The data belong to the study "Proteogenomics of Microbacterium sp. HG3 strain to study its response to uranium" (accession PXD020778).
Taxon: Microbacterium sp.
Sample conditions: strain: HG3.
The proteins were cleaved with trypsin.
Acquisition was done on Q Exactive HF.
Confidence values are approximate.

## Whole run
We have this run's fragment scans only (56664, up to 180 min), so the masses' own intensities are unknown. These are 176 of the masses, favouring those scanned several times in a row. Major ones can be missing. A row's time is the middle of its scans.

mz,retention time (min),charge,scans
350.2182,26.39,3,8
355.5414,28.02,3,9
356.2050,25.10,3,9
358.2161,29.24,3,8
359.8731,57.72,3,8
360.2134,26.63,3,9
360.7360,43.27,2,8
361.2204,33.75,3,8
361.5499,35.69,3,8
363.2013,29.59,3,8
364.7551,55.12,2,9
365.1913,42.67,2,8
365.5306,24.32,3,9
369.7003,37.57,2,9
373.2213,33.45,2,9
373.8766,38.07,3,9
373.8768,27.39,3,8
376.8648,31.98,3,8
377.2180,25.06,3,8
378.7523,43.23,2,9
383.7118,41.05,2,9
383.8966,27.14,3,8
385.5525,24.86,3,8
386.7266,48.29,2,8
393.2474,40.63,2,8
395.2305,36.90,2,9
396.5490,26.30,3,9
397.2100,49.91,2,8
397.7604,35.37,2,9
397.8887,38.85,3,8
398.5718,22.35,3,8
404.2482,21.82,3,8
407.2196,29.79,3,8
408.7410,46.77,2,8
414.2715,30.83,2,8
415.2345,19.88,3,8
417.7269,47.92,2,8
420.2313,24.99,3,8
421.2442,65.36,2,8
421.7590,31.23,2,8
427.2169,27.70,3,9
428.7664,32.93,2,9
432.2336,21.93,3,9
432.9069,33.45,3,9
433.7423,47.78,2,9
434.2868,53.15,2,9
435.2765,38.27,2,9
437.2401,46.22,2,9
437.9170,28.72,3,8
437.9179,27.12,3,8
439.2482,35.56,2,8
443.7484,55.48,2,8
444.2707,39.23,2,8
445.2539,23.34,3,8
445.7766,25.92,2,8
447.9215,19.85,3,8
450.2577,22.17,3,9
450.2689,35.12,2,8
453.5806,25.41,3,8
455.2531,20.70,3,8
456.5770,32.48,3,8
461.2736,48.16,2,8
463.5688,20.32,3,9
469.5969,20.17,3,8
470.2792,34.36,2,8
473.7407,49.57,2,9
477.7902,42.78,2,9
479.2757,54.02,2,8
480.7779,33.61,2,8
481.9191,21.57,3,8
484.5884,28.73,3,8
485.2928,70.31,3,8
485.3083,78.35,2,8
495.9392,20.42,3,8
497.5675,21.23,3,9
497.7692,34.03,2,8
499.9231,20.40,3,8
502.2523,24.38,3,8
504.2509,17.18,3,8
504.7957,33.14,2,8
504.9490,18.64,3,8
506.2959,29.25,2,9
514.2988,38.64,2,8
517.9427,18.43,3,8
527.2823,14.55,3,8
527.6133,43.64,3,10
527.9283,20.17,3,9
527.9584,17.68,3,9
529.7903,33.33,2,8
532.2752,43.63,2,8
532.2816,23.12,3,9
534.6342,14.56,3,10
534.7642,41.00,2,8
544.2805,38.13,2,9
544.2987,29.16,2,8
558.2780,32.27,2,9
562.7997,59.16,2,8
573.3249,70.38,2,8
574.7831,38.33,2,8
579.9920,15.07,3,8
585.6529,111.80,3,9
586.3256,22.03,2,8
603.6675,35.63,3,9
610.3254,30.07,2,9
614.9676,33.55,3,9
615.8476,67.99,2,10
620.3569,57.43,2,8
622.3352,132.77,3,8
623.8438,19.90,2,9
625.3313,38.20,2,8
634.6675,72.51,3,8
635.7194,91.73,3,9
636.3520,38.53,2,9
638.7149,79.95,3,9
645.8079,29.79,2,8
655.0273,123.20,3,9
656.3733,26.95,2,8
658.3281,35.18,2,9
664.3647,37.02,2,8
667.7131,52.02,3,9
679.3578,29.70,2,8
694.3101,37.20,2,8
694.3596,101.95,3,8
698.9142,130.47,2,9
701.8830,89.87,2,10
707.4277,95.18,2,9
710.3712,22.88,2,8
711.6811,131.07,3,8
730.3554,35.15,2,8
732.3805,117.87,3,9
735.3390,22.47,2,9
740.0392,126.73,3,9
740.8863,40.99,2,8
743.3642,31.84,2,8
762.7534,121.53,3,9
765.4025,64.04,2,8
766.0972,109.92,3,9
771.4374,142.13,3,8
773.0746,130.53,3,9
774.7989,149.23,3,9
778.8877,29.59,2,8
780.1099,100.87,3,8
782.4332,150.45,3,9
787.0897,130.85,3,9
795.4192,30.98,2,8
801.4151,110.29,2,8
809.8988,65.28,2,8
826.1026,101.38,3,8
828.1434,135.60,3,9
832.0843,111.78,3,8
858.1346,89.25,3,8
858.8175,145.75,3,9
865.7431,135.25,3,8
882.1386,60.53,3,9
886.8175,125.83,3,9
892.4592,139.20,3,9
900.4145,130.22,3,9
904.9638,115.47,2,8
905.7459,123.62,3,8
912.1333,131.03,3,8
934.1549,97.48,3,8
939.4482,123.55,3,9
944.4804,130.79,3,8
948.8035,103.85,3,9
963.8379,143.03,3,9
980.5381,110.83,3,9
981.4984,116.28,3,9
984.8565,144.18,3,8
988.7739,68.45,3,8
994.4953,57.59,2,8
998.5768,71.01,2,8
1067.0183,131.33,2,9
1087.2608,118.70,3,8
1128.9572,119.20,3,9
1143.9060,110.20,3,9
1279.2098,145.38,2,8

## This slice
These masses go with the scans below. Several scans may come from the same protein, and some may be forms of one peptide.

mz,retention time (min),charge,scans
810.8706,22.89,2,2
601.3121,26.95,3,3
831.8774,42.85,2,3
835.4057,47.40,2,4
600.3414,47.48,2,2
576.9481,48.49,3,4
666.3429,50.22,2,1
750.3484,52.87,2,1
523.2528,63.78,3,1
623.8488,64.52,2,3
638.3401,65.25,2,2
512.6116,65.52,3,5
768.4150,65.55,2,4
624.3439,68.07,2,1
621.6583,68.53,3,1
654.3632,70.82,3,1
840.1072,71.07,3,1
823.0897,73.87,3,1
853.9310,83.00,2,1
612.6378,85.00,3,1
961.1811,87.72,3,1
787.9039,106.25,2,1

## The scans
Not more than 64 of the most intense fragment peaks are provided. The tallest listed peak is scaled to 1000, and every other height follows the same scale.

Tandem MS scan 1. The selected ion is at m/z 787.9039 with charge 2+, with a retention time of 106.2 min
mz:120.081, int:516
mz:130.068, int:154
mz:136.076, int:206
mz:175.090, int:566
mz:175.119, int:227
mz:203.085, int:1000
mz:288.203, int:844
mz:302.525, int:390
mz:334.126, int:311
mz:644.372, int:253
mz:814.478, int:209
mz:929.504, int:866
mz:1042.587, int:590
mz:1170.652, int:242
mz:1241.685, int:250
Fragment matches: 175.119 y1, 288.203 y2, 644.372 y5, 814.478 y7, 929.504 y8, 1042.587 y9, 1170.652 y10, 1241.685 y11, 203.085 b2, 334.126 b3, 175.090 a2
Sequence: MAMAQLDAVLQDLR, 0.99

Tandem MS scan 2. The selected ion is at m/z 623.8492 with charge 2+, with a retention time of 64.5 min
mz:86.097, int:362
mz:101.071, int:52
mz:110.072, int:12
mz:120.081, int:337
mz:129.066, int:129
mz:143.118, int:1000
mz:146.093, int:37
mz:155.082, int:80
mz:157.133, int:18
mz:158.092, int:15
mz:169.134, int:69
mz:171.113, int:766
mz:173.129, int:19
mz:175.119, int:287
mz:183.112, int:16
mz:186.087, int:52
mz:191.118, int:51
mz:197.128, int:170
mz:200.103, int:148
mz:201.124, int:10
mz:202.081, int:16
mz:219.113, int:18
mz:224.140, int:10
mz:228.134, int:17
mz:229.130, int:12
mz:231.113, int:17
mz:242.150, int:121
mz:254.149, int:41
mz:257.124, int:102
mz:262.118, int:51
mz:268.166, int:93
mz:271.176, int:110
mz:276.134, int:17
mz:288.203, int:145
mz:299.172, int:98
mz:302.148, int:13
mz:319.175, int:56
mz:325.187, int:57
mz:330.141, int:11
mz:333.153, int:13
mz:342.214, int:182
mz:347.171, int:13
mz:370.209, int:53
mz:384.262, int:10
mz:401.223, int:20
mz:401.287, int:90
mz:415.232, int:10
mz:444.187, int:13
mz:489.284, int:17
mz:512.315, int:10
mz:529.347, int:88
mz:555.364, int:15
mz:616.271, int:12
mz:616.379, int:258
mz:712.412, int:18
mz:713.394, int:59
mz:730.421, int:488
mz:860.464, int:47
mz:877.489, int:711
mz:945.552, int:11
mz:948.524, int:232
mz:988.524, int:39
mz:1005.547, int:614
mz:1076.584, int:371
Fragment matches: 175.119 y1, 288.203 y2, 401.287 y3, 529.347 y4, 616.379 y5, 730.421 y6, 877.489 y7, 948.524 y8, 1005.547 y9, 1076.584 y10, 171.113 b2, 242.150 b3, 299.172 b4, 370.209 b5, 158.092 y1-NH3, 271.176 y2-NH3, 384.262 y3-NH3, 512.315 y4-NH3, 712.412 y6-H2O, 713.394 y6-NH3, 860.464 y7-NH3, 988.524 y9-NH3, 224.140 b3-H2O, 143.118 a2, 342.214 a5, 129.066 internal AG, 191.118 internal AF-CO, 200.103 internal AGA, 202.081 internal NS, 219.113 internal AF, 262.118 internal FN, 276.134 internal GAF, 330.141 internal NSQ, 333.153 internal AFN, 347.171 internal AGAF, 86.097 immonium L/I, 101.071 immonium Q, 120.081 immonium F
Sequence: GLAGAFNSQILR, 0.99

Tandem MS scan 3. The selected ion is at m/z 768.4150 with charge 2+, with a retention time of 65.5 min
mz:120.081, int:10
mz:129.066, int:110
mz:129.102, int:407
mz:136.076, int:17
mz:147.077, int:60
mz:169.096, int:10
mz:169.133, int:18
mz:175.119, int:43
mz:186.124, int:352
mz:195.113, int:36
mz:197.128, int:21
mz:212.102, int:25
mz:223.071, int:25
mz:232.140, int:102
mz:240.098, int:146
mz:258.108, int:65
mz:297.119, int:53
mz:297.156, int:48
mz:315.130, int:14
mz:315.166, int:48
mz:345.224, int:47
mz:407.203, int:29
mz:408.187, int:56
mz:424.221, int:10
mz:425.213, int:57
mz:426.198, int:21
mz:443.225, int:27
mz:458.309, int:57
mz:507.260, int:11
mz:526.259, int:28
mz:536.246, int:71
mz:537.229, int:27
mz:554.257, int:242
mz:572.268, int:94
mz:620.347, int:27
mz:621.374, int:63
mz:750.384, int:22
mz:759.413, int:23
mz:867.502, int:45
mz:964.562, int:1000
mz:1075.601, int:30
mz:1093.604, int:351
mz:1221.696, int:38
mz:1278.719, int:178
Fragment matches: 175.119 y1, 232.140 y2, 345.224 y3, 458.309 y4, 621.374 y5, 867.502 y7, 964.562 y8, 1093.604 y9, 1221.696 y10, 1278.719 y11, 258.108 b2, 315.130 b3, 443.225 b4, 572.268 b5, 1075.601 y9-H2O, 240.098 b2-H2O, 297.119 b3-H2O, 425.213 b4-H2O, 426.198 b4-NH3, 554.257 b5-H2O, 750.384 b7-H2O, 759.413 parent-H2O++, 169.133 internal PV-CO, 186.124 internal GK, 197.128 internal PV, 297.156 internal GKE-H2O, 315.166 internal GKE, 424.221 internal FYL, 507.260 internal PVFY, 620.347 internal PVFYL, 120.081 immonium F, 136.076 immonium Y
Sequence: EQGKEPVFYLIGR, 0.99

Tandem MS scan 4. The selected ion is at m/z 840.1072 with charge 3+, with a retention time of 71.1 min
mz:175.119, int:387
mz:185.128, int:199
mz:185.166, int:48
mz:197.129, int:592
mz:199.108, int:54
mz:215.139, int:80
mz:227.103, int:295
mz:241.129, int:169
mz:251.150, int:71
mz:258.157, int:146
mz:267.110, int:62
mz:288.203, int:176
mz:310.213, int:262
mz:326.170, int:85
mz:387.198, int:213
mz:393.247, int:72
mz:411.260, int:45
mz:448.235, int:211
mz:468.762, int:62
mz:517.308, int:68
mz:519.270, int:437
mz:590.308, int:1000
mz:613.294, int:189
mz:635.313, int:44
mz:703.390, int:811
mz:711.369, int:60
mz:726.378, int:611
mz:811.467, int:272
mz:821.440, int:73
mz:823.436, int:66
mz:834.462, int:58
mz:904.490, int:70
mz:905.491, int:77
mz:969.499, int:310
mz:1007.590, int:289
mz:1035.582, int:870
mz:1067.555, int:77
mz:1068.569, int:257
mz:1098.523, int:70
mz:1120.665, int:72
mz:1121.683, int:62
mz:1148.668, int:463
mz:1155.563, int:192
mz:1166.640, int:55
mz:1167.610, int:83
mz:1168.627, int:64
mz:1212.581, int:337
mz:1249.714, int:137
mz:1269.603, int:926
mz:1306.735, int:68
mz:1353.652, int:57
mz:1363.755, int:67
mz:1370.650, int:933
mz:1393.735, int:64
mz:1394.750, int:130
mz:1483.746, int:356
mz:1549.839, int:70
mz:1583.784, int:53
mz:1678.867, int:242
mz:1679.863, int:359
Fragment matches: 175.119 y1, 288.203 y2, 448.235 y3, 519.270 y4, 590.308 y5, 703.390 y6, 969.499 y8, 1098.523 y9, 1155.563 y10, 1212.581 y11, 1269.603 y12, 635.313 y12++, 1370.650 y13, 1483.746 y14, 1679.863 y16, 258.157 b2, 387.198 b3, 613.294 b5, 726.378 b6, 468.762 b8++, 1035.582 b9, 1148.668 b10, 1249.714 b11, 1306.735 b12, 1363.755 b13, 1549.839 b15, 1678.867 b16, 823.436 y7-NH3, 241.129 b2-NH3, 1007.590 a9, 185.128 internal LA, 197.129 internal PV, 199.108 internal EP-CO, 215.139 internal LT, 227.103 internal EP, 251.150 internal HL, 267.110 internal EH, 310.213 internal LPV, 411.260 internal PVLT
Sequence: TREPELLPVLTGGGEEHLAAC[+57.0215]IR, 0.99

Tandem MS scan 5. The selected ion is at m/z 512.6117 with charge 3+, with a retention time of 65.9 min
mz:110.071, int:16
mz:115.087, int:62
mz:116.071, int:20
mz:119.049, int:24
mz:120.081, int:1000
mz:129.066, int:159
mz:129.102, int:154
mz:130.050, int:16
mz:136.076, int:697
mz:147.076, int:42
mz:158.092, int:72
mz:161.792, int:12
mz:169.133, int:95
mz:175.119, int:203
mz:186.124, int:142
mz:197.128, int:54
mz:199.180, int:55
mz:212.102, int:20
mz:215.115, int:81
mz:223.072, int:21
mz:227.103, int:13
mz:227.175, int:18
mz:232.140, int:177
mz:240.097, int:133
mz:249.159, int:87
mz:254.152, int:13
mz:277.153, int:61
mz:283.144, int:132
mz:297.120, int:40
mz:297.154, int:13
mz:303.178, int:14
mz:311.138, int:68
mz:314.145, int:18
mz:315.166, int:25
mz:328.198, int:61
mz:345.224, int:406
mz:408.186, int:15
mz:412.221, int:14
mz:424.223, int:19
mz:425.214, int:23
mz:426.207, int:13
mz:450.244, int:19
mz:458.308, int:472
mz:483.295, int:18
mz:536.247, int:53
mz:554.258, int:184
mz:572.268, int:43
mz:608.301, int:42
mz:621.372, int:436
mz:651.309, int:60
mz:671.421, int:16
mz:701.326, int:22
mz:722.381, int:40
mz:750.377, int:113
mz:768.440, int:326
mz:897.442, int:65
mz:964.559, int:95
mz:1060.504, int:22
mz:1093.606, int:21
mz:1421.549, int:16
The same neutral mass as scan 3, at another charge and at about the same time. The peaks in common include scan 3's b5, y1, y2, y3, y4, y5, y8 and y9.
Fragment matches: 175.119 y1, 232.140 y2, 345.224 y3, 458.308 y4, 621.372 y5, 768.440 y6, 964.559 y8, 1093.606 y9, 572.268 b5, 158.092 y1-NH3, 215.115 y2-NH3, 328.198 y3-NH3, 240.097 b2-H2O, 297.120 b3-H2O, 425.214 b4-H2O, 554.258 b5-H2O, 651.309 b6-H2O, 750.377 b7-H2O, 897.442 b8-H2O, 1060.504 b9-H2O, 169.133 internal PV-CO, 186.124 internal GK, 197.128 internal PV, 199.180 internal LI-CO, 227.103 internal EP, 227.175 internal LI, 249.159 internal YL-CO, 277.153 internal YL, 283.144 internal FY-CO, 297.154 internal GKE-H2O, 311.138 internal FY, 315.166 internal GKE, 412.221 internal GKEP, 424.223 internal FYL, 120.081 immonium F, 136.076 immonium Y
Sequence: EQGKEPVFYLIGR, 0.99

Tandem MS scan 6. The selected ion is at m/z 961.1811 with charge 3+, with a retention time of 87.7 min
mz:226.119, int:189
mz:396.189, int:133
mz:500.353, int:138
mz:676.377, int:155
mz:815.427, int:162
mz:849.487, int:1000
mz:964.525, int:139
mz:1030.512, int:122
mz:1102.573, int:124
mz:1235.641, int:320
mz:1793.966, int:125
Fragment matches: 500.353 y4, 849.487 y7, 964.525 y8, 1235.641 y11, 396.189 b5-H2O, 226.119 internal GPA
Sequence: STGPAPVALGTHPFVTIGDVDPHDLVLR, 0.60; alternatively other, 0.40

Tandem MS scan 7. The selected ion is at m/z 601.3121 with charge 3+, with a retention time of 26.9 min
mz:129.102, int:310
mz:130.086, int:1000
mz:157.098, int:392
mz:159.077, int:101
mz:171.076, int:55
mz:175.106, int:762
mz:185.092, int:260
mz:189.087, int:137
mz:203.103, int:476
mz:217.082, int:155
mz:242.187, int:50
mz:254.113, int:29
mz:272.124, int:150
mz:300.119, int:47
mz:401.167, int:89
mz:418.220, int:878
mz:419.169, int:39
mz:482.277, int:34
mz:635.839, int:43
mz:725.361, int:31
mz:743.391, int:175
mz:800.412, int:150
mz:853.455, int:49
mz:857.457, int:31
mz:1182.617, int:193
Fragment matches: 418.220 y3, 743.391 y6, 635.839 y10++, 800.412 y13++, 203.103 b2, 185.092 b2-H2O, 272.124 b3-H2O, 401.167 b4-H2O, 175.106 a2, 171.076 internal TS-H2O, 189.087 internal TS, 217.082 internal SE, 242.187 internal IK, 482.277 internal DRPL
Sequence: TTSEIKQDRPLDGWR, 0.90

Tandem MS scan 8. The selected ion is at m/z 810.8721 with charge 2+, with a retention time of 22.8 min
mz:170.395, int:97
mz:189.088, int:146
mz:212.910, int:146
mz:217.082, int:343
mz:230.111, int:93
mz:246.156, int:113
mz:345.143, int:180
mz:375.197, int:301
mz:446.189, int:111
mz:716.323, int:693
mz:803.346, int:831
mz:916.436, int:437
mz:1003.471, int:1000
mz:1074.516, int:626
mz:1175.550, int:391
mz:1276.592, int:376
Fragment matches: 246.156 y2, 375.197 y3, 716.323 y6, 803.346 y7, 916.436 y8, 1003.471 y9, 1074.516 y10, 1175.550 y11, 1276.592 y12, 217.082 b2, 345.143 b3, 446.189 b4, 189.088 a2, 230.111 internal QT
Sequence: SEQTTASLSPEDEAR, 0.99

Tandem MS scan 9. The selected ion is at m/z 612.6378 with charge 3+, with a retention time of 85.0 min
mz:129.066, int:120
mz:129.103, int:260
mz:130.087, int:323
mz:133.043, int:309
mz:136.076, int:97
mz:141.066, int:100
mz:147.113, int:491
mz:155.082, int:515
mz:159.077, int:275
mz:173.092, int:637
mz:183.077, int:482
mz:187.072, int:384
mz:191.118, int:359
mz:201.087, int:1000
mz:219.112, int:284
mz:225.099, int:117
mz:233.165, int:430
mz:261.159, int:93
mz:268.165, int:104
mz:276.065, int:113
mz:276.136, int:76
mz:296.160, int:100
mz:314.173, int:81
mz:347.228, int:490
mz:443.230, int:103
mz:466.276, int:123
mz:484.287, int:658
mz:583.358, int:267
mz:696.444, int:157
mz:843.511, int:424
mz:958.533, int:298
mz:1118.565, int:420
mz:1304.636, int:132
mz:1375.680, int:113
Fragment matches: 147.113 y1, 347.228 y3, 484.287 y4, 583.358 y5, 696.444 y6, 843.511 y7, 958.533 y8, 1118.565 y9, 1304.636 y11, 1375.680 y12, 201.087 b2, 314.173 b3, 129.103 y1-H2O, 130.087 y1-NH3, 466.276 y4-H2O, 183.077 b2-H2O, 296.160 b3-H2O, 443.230 b4-H2O, 173.092 a2, 129.066 internal AG, 159.077 internal GE-CO, 187.072 internal GE, 191.118 internal FA-CO, 219.112 internal FA, 225.099 internal HS, 233.165 internal LF-CO, 261.159 internal LF, 276.065 internal C[+57.0215]D, 276.136 internal FAG, 133.043 immonium C(cam)
Sequence: EALFAGEC[+57.0215]DFLVHSLK, 0.99

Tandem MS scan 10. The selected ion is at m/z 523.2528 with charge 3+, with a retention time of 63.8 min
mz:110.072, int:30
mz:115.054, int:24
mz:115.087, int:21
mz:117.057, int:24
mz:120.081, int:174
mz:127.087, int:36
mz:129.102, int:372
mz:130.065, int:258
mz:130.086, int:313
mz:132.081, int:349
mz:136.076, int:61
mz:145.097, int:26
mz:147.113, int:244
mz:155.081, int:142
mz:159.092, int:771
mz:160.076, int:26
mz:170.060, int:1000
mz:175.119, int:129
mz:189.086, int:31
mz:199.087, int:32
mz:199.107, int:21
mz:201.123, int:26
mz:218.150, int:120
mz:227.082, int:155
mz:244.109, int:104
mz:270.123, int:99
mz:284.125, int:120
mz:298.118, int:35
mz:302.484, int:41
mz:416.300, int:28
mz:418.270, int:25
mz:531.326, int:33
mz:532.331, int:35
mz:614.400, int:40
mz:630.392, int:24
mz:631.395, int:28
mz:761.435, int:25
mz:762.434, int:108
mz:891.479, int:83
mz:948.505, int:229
Fragment matches: no assignments
Sequence: unidentified

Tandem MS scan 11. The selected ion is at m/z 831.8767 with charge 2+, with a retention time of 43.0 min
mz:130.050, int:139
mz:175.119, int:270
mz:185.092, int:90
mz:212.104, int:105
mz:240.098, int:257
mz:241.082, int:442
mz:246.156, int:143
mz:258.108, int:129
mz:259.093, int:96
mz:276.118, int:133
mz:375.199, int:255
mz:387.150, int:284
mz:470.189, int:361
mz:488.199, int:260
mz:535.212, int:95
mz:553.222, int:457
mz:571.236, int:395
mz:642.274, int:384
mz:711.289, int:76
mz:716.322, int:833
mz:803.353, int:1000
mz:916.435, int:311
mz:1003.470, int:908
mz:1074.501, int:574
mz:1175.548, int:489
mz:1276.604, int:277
Relative to scan 8, the neutral mass is about 42.01 Da heavier. Recurring here: that scan's y3, y6, y7, y8, y9, y10, y11 and y12. Moved by the same mass: that scan's b2 to 259.093, b3 to 387.150, b4 to 488.199.
Fragment matches: 175.119 y1, 246.156 y2, 375.199 y3, 716.322 y6, 803.353 y7, 916.435 y8, 1003.470 y9, 1074.501 y10, 1175.548 y11, 1276.604 y12, 130.050 b1, 259.093 b2, 387.150 b3, 488.199 b4, 241.082 b2-H2O, 470.189 b4-H2O, 571.236 b5-H2O, 642.274 b6-H2O, 185.092 internal SP, 240.098 internal EQ-H2O, 258.108 internal EQ
Sequence: [+42.0106]-SEQTTASLSPEDEAR, 0.99

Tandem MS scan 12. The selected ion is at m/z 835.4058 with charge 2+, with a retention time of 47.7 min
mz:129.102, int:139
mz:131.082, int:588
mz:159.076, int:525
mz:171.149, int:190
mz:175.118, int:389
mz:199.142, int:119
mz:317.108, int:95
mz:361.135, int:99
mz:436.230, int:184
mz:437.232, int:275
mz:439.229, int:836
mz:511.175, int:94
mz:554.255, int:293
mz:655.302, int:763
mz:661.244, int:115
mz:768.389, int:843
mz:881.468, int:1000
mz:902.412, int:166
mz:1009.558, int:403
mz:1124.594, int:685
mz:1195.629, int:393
Fragment matches: 175.118 y1, 439.229 y3, 554.255 y4, 655.302 y5, 768.389 y6, 881.468 y7, 1009.558 y8, 1124.594 y9, 1195.629 y10, 159.076 b2, 361.135 b4, 661.244 b7, 902.412 b9, 131.082 a2, 317.108 internal SDN
Sequence: SASDNADKLITDYTR, 0.99

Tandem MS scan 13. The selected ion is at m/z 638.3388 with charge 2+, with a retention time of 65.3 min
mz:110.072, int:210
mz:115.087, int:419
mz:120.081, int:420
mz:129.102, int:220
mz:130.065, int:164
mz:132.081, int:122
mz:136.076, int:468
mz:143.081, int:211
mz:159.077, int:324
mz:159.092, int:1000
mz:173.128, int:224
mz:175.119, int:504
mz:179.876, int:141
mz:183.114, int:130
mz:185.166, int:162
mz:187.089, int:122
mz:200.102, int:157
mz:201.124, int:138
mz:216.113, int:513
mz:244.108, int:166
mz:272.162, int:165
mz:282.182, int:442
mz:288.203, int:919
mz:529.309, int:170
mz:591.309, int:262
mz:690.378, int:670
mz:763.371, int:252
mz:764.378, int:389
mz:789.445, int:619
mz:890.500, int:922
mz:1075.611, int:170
Fragment matches: 175.119 y1, 288.203 y2, 591.309 y5, 690.378 y6, 789.445 y7, 890.500 y8, 143.081 b2, 200.102 b3, 115.087 a2, 173.128 internal TV-CO, 183.114 internal TV-H2O, 201.124 internal TV, 216.113 internal GW-CO, 244.108 internal GW, 159.092 immonium W
Sequence: AAGWTVVTSDLR, 0.99

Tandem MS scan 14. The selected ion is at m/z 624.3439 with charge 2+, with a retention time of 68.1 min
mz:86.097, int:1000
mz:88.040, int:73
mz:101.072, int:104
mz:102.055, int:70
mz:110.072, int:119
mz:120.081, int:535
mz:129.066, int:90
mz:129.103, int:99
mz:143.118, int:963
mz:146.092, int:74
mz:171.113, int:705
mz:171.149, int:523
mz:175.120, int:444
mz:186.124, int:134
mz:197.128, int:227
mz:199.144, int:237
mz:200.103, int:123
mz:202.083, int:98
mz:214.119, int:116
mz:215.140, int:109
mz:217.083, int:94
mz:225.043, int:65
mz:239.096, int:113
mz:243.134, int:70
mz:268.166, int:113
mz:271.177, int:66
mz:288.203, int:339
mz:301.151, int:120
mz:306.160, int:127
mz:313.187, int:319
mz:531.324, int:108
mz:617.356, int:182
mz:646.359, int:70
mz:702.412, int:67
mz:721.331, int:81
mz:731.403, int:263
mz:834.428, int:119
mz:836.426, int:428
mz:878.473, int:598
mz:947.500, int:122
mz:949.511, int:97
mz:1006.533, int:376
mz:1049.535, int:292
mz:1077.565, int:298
Relative to scan 2, the neutral mass is about 0.99 Da heavier. The peaks in common include that scan's b2, y1 and y2. Moved by the same mass: that scan's y5 to 617.356, y6 to 731.403, y7 to 878.473, y8 to 949.511, y9 to 1006.533.
Fragment matches: 175.120 y1, 288.203 y2, 617.356 y5, 731.403 y6, 878.473 y7, 949.511 y8, 1006.533 y9, 1077.565 y10, 171.113 b2, 271.177 y2-NH3, 143.118 a2, 101.072 internal AG-CO, 129.066 internal AG, 200.103 internal AGA, 202.083 internal NS, 215.140 internal Q[+0.9840]I-CO, 217.083 internal SQ[+0.9840], 243.134 internal Q[+0.9840]I, 313.187 internal LAGA, 86.097 immonium L/I, 120.081 immonium F
Sequence: GLAGAFNSQ[+0.9840]ILR, 0.90

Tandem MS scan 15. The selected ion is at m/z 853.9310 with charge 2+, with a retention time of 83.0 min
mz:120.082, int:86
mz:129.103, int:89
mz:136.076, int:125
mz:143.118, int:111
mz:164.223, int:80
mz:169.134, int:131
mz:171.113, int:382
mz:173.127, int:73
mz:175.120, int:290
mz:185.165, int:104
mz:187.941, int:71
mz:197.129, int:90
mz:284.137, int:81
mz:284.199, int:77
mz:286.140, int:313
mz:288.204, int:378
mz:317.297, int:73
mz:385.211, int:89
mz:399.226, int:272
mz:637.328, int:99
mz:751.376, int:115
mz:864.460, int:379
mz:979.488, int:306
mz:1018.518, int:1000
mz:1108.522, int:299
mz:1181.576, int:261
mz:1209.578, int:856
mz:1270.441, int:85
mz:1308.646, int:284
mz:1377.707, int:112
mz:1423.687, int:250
Fragment matches: 175.120 y1, 288.204 y2, 637.328 y5, 751.376 y6, 864.460 y7, 979.488 y8, 1108.522 y9, 1209.578 y10, 1308.646 y11, 1423.687 y12, 171.113 b2, 284.199 b3, 399.226 b4, 143.118 a2, 286.140 internal GLD, 385.211 internal GLDV, 136.076 immonium Y
Sequence: IGLDVTEDLNGEYIR, 0.99

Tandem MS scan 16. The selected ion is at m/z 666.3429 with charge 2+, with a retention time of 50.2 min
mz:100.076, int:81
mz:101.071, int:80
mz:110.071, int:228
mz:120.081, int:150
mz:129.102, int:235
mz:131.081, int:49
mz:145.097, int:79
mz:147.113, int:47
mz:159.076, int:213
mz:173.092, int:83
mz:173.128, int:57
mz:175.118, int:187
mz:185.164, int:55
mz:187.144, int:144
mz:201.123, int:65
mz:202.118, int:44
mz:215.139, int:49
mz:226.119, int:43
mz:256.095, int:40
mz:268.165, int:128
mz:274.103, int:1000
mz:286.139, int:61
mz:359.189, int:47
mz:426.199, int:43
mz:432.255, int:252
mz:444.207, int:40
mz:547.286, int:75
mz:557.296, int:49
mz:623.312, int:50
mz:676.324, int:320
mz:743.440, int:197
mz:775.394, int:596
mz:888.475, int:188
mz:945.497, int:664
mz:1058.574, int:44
Fragment matches: 175.118 y1, 432.255 y4, 547.286 y5, 676.324 y6, 775.394 y7, 888.475 y8, 945.497 y9, 1058.574 y10, 159.076 b2, 274.103 b3, 444.207 b5, 557.296 b6, 256.095 b3-H2O, 426.199 b5-H2O, 131.081 a2, 173.128 internal TV-CO, 201.123 internal TV, 286.139 internal GDL
Sequence: TGDLGLVEDGTVR, 0.99

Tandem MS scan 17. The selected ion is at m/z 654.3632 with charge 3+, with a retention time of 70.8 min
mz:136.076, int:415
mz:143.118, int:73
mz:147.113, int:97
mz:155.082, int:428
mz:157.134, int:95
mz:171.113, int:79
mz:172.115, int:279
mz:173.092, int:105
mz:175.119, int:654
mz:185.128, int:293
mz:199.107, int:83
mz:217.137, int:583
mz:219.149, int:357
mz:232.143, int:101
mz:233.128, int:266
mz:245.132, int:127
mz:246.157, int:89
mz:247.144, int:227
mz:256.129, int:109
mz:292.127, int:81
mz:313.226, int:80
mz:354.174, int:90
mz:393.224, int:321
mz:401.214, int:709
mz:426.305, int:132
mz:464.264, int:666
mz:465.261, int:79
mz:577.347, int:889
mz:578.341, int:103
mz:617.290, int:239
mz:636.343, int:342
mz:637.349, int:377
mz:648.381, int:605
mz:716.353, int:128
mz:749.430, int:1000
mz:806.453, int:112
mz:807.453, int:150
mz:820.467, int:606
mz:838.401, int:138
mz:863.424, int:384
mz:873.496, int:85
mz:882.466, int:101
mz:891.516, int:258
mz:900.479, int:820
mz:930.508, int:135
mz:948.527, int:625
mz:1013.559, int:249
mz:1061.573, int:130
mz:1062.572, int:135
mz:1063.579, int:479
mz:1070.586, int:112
Fragment matches: 175.119 y1, 246.157 y2, 393.224 y3, 464.264 y4, 577.347 y5, 648.381 y6, 749.430 y7, 820.467 y8, 891.516 y9, 948.527 y10, 313.226 b3, 426.305 b4, 900.479 b10, 1013.559 b11, 1070.586 b12, 873.496 y9-H2O, 930.508 y10-H2O, 882.466 b10-H2O, 143.118 internal GI-CO, 155.082 internal AT-H2O, 157.134 internal AL-CO, 171.113 internal GI, 173.092 internal AT, 185.128 internal AL
Sequence: KALITGGDSGIGAATAIAFAR, 0.99
Probably co-isolated: FDKGYINPYFVTDPER/3 at m/z 654.32, with 401.214 y3, 617.290 y5, 716.353 y6, 863.424 y7

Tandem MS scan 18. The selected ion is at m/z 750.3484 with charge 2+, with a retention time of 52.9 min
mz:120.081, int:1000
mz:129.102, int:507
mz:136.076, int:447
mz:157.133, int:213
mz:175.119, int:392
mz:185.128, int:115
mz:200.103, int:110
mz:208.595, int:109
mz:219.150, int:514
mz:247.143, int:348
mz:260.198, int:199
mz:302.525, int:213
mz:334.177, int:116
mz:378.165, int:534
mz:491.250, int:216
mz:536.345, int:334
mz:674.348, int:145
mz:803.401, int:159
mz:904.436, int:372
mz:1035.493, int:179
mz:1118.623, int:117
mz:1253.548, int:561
Fragment matches: 175.119 y1, 674.348 y6, 803.401 y7, 904.436 y8, 1035.493 y9, 1253.548 y11, 247.143 b2, 334.177 b3, 219.150 a2, 120.081 immonium F
Sequence: FVSMMTQ[+0.9840]SPESVR, 0.99

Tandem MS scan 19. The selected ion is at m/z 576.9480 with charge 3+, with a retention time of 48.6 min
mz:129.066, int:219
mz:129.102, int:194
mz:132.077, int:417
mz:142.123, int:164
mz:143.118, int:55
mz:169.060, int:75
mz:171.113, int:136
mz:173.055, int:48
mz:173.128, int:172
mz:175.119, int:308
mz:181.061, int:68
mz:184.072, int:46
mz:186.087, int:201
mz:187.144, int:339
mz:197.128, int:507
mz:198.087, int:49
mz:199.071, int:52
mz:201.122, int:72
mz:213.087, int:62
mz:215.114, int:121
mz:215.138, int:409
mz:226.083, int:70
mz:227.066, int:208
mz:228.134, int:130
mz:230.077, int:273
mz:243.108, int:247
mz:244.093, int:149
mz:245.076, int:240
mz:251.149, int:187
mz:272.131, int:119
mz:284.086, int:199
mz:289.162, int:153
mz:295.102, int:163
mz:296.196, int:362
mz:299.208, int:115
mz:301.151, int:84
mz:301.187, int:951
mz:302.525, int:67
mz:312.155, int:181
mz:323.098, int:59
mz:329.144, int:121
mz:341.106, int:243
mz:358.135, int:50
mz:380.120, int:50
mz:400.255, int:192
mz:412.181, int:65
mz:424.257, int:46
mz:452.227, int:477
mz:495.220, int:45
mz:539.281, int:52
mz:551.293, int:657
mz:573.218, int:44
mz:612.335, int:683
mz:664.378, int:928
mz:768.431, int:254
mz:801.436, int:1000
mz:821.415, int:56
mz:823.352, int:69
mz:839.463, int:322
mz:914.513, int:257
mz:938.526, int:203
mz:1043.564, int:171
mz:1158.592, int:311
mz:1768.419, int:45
Fragment matches: 175.119 y1, 289.162 y2, 452.227 y3, 551.293 y4, 664.378 y5, 801.436 y6, 914.513 y7, 1043.564 y8, 1158.592 y9, 243.108 b3, 358.135 b4, 226.083 b3-NH3, 341.106 b4-NH3, 215.114 a3, 230.077 internal DGG, 329.144 internal DGGV, 495.220 internal DEIH
Sequence: GGQDGGVDEIHLVYNR, 0.98

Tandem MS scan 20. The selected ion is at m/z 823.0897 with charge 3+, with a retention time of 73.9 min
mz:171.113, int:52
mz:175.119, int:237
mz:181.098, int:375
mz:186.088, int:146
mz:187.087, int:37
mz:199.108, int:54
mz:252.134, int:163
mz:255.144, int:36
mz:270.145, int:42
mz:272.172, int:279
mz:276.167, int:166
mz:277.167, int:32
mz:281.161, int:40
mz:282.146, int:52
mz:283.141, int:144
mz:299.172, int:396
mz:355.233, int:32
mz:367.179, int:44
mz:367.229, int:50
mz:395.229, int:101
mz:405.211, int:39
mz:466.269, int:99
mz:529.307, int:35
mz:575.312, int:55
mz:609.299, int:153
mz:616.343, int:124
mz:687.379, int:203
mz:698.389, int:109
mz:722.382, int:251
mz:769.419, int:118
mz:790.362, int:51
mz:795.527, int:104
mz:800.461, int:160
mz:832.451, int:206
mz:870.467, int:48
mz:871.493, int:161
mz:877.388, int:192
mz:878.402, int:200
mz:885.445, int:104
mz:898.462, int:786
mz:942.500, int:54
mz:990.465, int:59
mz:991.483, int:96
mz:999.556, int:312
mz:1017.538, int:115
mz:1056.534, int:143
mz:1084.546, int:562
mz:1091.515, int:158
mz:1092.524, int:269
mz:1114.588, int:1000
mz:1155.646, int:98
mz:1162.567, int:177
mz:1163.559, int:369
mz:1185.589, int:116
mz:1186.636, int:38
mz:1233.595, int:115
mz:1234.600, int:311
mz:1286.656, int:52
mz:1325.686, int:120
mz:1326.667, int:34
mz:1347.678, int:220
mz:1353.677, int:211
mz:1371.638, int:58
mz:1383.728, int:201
Fragment matches: 175.119 y1, 276.167 y2, 405.211 y3, 575.312 y5, 832.451 y8, 1017.538 y10, 1114.588 y11, 1286.656 y13, 1383.728 y14, 885.445 y17++, 698.389 b6, 769.419 b7, 898.462 b8, 1084.546 b9, 1353.677 b12, 942.500 y9-H2O, 870.467 a8, 1325.686 a12, 252.134 internal PTA-H2O, 270.145 internal PTA, 283.141 internal PGQ, 355.233 internal LGLA
Sequence: REELGLAEWPTAPGQGSLAVETR, 0.99
Probably co-isolated: HIDTAAIYGNEEGVGAAIASSGIPR/3 at m/z 823.75, with 272.172 y2, 529.307 y5, 609.299 b6, 616.343 y6, 687.379 y7, 722.382 b7, 800.461 y8, 999.556 y11, 1155.646 y13

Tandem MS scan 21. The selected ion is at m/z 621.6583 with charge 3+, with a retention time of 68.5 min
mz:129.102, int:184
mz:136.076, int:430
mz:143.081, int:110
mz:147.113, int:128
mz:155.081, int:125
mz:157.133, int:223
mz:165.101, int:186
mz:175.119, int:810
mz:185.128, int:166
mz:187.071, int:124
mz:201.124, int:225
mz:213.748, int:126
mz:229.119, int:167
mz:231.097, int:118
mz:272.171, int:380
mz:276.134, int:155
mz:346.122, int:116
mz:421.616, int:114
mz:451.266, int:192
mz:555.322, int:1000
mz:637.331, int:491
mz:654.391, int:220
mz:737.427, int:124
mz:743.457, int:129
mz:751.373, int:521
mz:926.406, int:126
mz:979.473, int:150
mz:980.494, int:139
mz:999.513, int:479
Compared with scan 15, this peptide measures about 156.11 Da heavier. Recurring here: that scan's y1, y5, y6 and y8. Shifted by that mass: that scan's b4 to 555.322 (b5 here).
Fragment matches: 175.119 y1, 451.266 y3, 637.331 y5, 751.373 y6, 979.473 y8, 555.322 b5, 654.391 b6, 999.513 b9, 737.427 b7-H2O, 187.071 internal GE, 201.124 internal VT, 229.119 internal LD, 231.097 internal TE, 346.122 internal TED, 136.076 immonium Y
Sequence: RIGLDVTEDLNGEYIR, 0.99

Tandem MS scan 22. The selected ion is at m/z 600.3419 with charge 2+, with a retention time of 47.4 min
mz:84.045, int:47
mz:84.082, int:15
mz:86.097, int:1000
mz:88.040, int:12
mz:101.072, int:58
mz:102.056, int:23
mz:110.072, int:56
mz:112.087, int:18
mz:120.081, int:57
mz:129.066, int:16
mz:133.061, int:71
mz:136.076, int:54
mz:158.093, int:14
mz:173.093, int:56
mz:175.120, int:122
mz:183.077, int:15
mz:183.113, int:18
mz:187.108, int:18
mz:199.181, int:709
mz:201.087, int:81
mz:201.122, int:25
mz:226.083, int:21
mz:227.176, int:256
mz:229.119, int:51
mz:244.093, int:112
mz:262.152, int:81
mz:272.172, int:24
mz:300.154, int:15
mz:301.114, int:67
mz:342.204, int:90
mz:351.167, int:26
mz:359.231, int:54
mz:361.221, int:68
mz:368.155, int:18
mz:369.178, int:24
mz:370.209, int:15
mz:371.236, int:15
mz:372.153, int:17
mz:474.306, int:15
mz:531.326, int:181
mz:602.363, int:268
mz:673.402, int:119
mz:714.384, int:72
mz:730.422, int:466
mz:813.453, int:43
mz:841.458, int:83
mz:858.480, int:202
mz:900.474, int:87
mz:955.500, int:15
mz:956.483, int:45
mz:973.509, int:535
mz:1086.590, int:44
Fragment matches: 175.120 y1, 262.152 y2, 361.221 y3, 474.306 y4, 531.326 y5, 602.363 y6, 673.402 y7, 730.422 y8, 858.480 y9, 973.509 y10, 1086.590 y11, 227.176 b2, 342.204 b3, 158.093 y1-NH3, 841.458 y9-NH3, 955.500 y10-H2O, 956.483 y10-NH3, 199.181 a2, 129.066 internal GA, 187.108 internal VS, 201.122 internal LD-CO, 229.119 internal LD, 244.093 internal DQ, 301.114 internal DQG, 372.153 internal DQGA, 84.045 immonium Q-NH3, 86.097 immonium L/I, 88.040 immonium D, 101.072 immonium Q, 112.087 immonium R-NH3
Sequence: LLDQGAAGLVSR, 0.99

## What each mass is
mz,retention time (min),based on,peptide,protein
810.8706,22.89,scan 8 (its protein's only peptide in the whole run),SEQTTASLSPEDEAR,Divalent metal cation transporter (A0AAJ5VC38) (rests on one peptide)
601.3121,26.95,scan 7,TTSEIKQDRPLDGWR,Uroporphyrinogen-III synthase (A0ACD4B4N8)
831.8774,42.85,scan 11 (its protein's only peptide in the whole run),[+42.0106]-SEQTTASLSPEDEAR,Divalent metal cation transporter (A0AAJ5VC38) (rests on one peptide)
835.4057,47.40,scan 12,SASDNADKLITDYTR,F0F1 ATP synthase subunit gamma (A0ACD4B256)
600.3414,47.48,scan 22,LLDQGAAGLVSR,hemC
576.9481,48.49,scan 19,GGQDGGVDEIHLVYNR,F0F1 ATP synthase subunit gamma (A0ACD4B256)
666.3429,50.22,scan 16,TGDLGLVEDGTVR,-
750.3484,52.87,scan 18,FVSMMTQ[+0.9840]SPESVR,F0F1 ATP synthase subunit gamma (A0ACD4B256)
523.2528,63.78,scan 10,no label,-
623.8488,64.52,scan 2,GLAGAFNSQILR,F0F1 ATP synthase subunit gamma (A0ACD4B256)
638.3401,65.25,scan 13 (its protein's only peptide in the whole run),AAGWTVVTSDLR,Short-chain dehydrogenase (A0A4Y4BCL9) (rests on one peptide)
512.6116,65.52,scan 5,EQGKEPVFYLIGR,F0F1 ATP synthase subunit gamma (A0ACD4B256)
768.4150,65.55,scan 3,EQGKEPVFYLIGR,F0F1 ATP synthase subunit gamma (A0ACD4B256)
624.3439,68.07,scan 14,GLAGAFNSQ[+0.9840]ILR,F0F1 ATP synthase subunit gamma (A0ACD4B256)
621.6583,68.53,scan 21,RIGLDVTEDLNGEYIR,hemC
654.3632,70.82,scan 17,KALITGGDSGIGAATAIAFAR,-
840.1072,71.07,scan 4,TREPELLPVLTGGGEEHLAAC[+57.0215]IR,-
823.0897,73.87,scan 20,REELGLAEWPTAPGQGSLAVETR,hemC
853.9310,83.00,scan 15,IGLDVTEDLNGEYIR,hemC
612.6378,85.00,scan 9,EALFAGEC[+57.0215]DFLVHSLK,hemC
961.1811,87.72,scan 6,STGPAPVALGTHPFVTIGDVDPHDLVLR (uncertain),-
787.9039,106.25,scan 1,MAMAQLDAVLQDLR,-

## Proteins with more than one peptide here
- Scans 2, 3, 5, 12, 14, 18 and 19: 5 peptides of F0F1 ATP synthase subunit gamma (NMQ05_10725, A0ACD4B256, Microbacterium maritypicum). These scans cover residues 87-98, 109-121, 164-192 and 257-271 of its 298 residues.
- Scans 9, 15, 20, 21 and 22: 5 peptides of Porphobilinogen deaminase (hemC, A0AAJ5VAH3, Microbacterium maritypicum). These scans cover residues 65-80, 182-204, 270-285 and 316-327 of its 331 residues.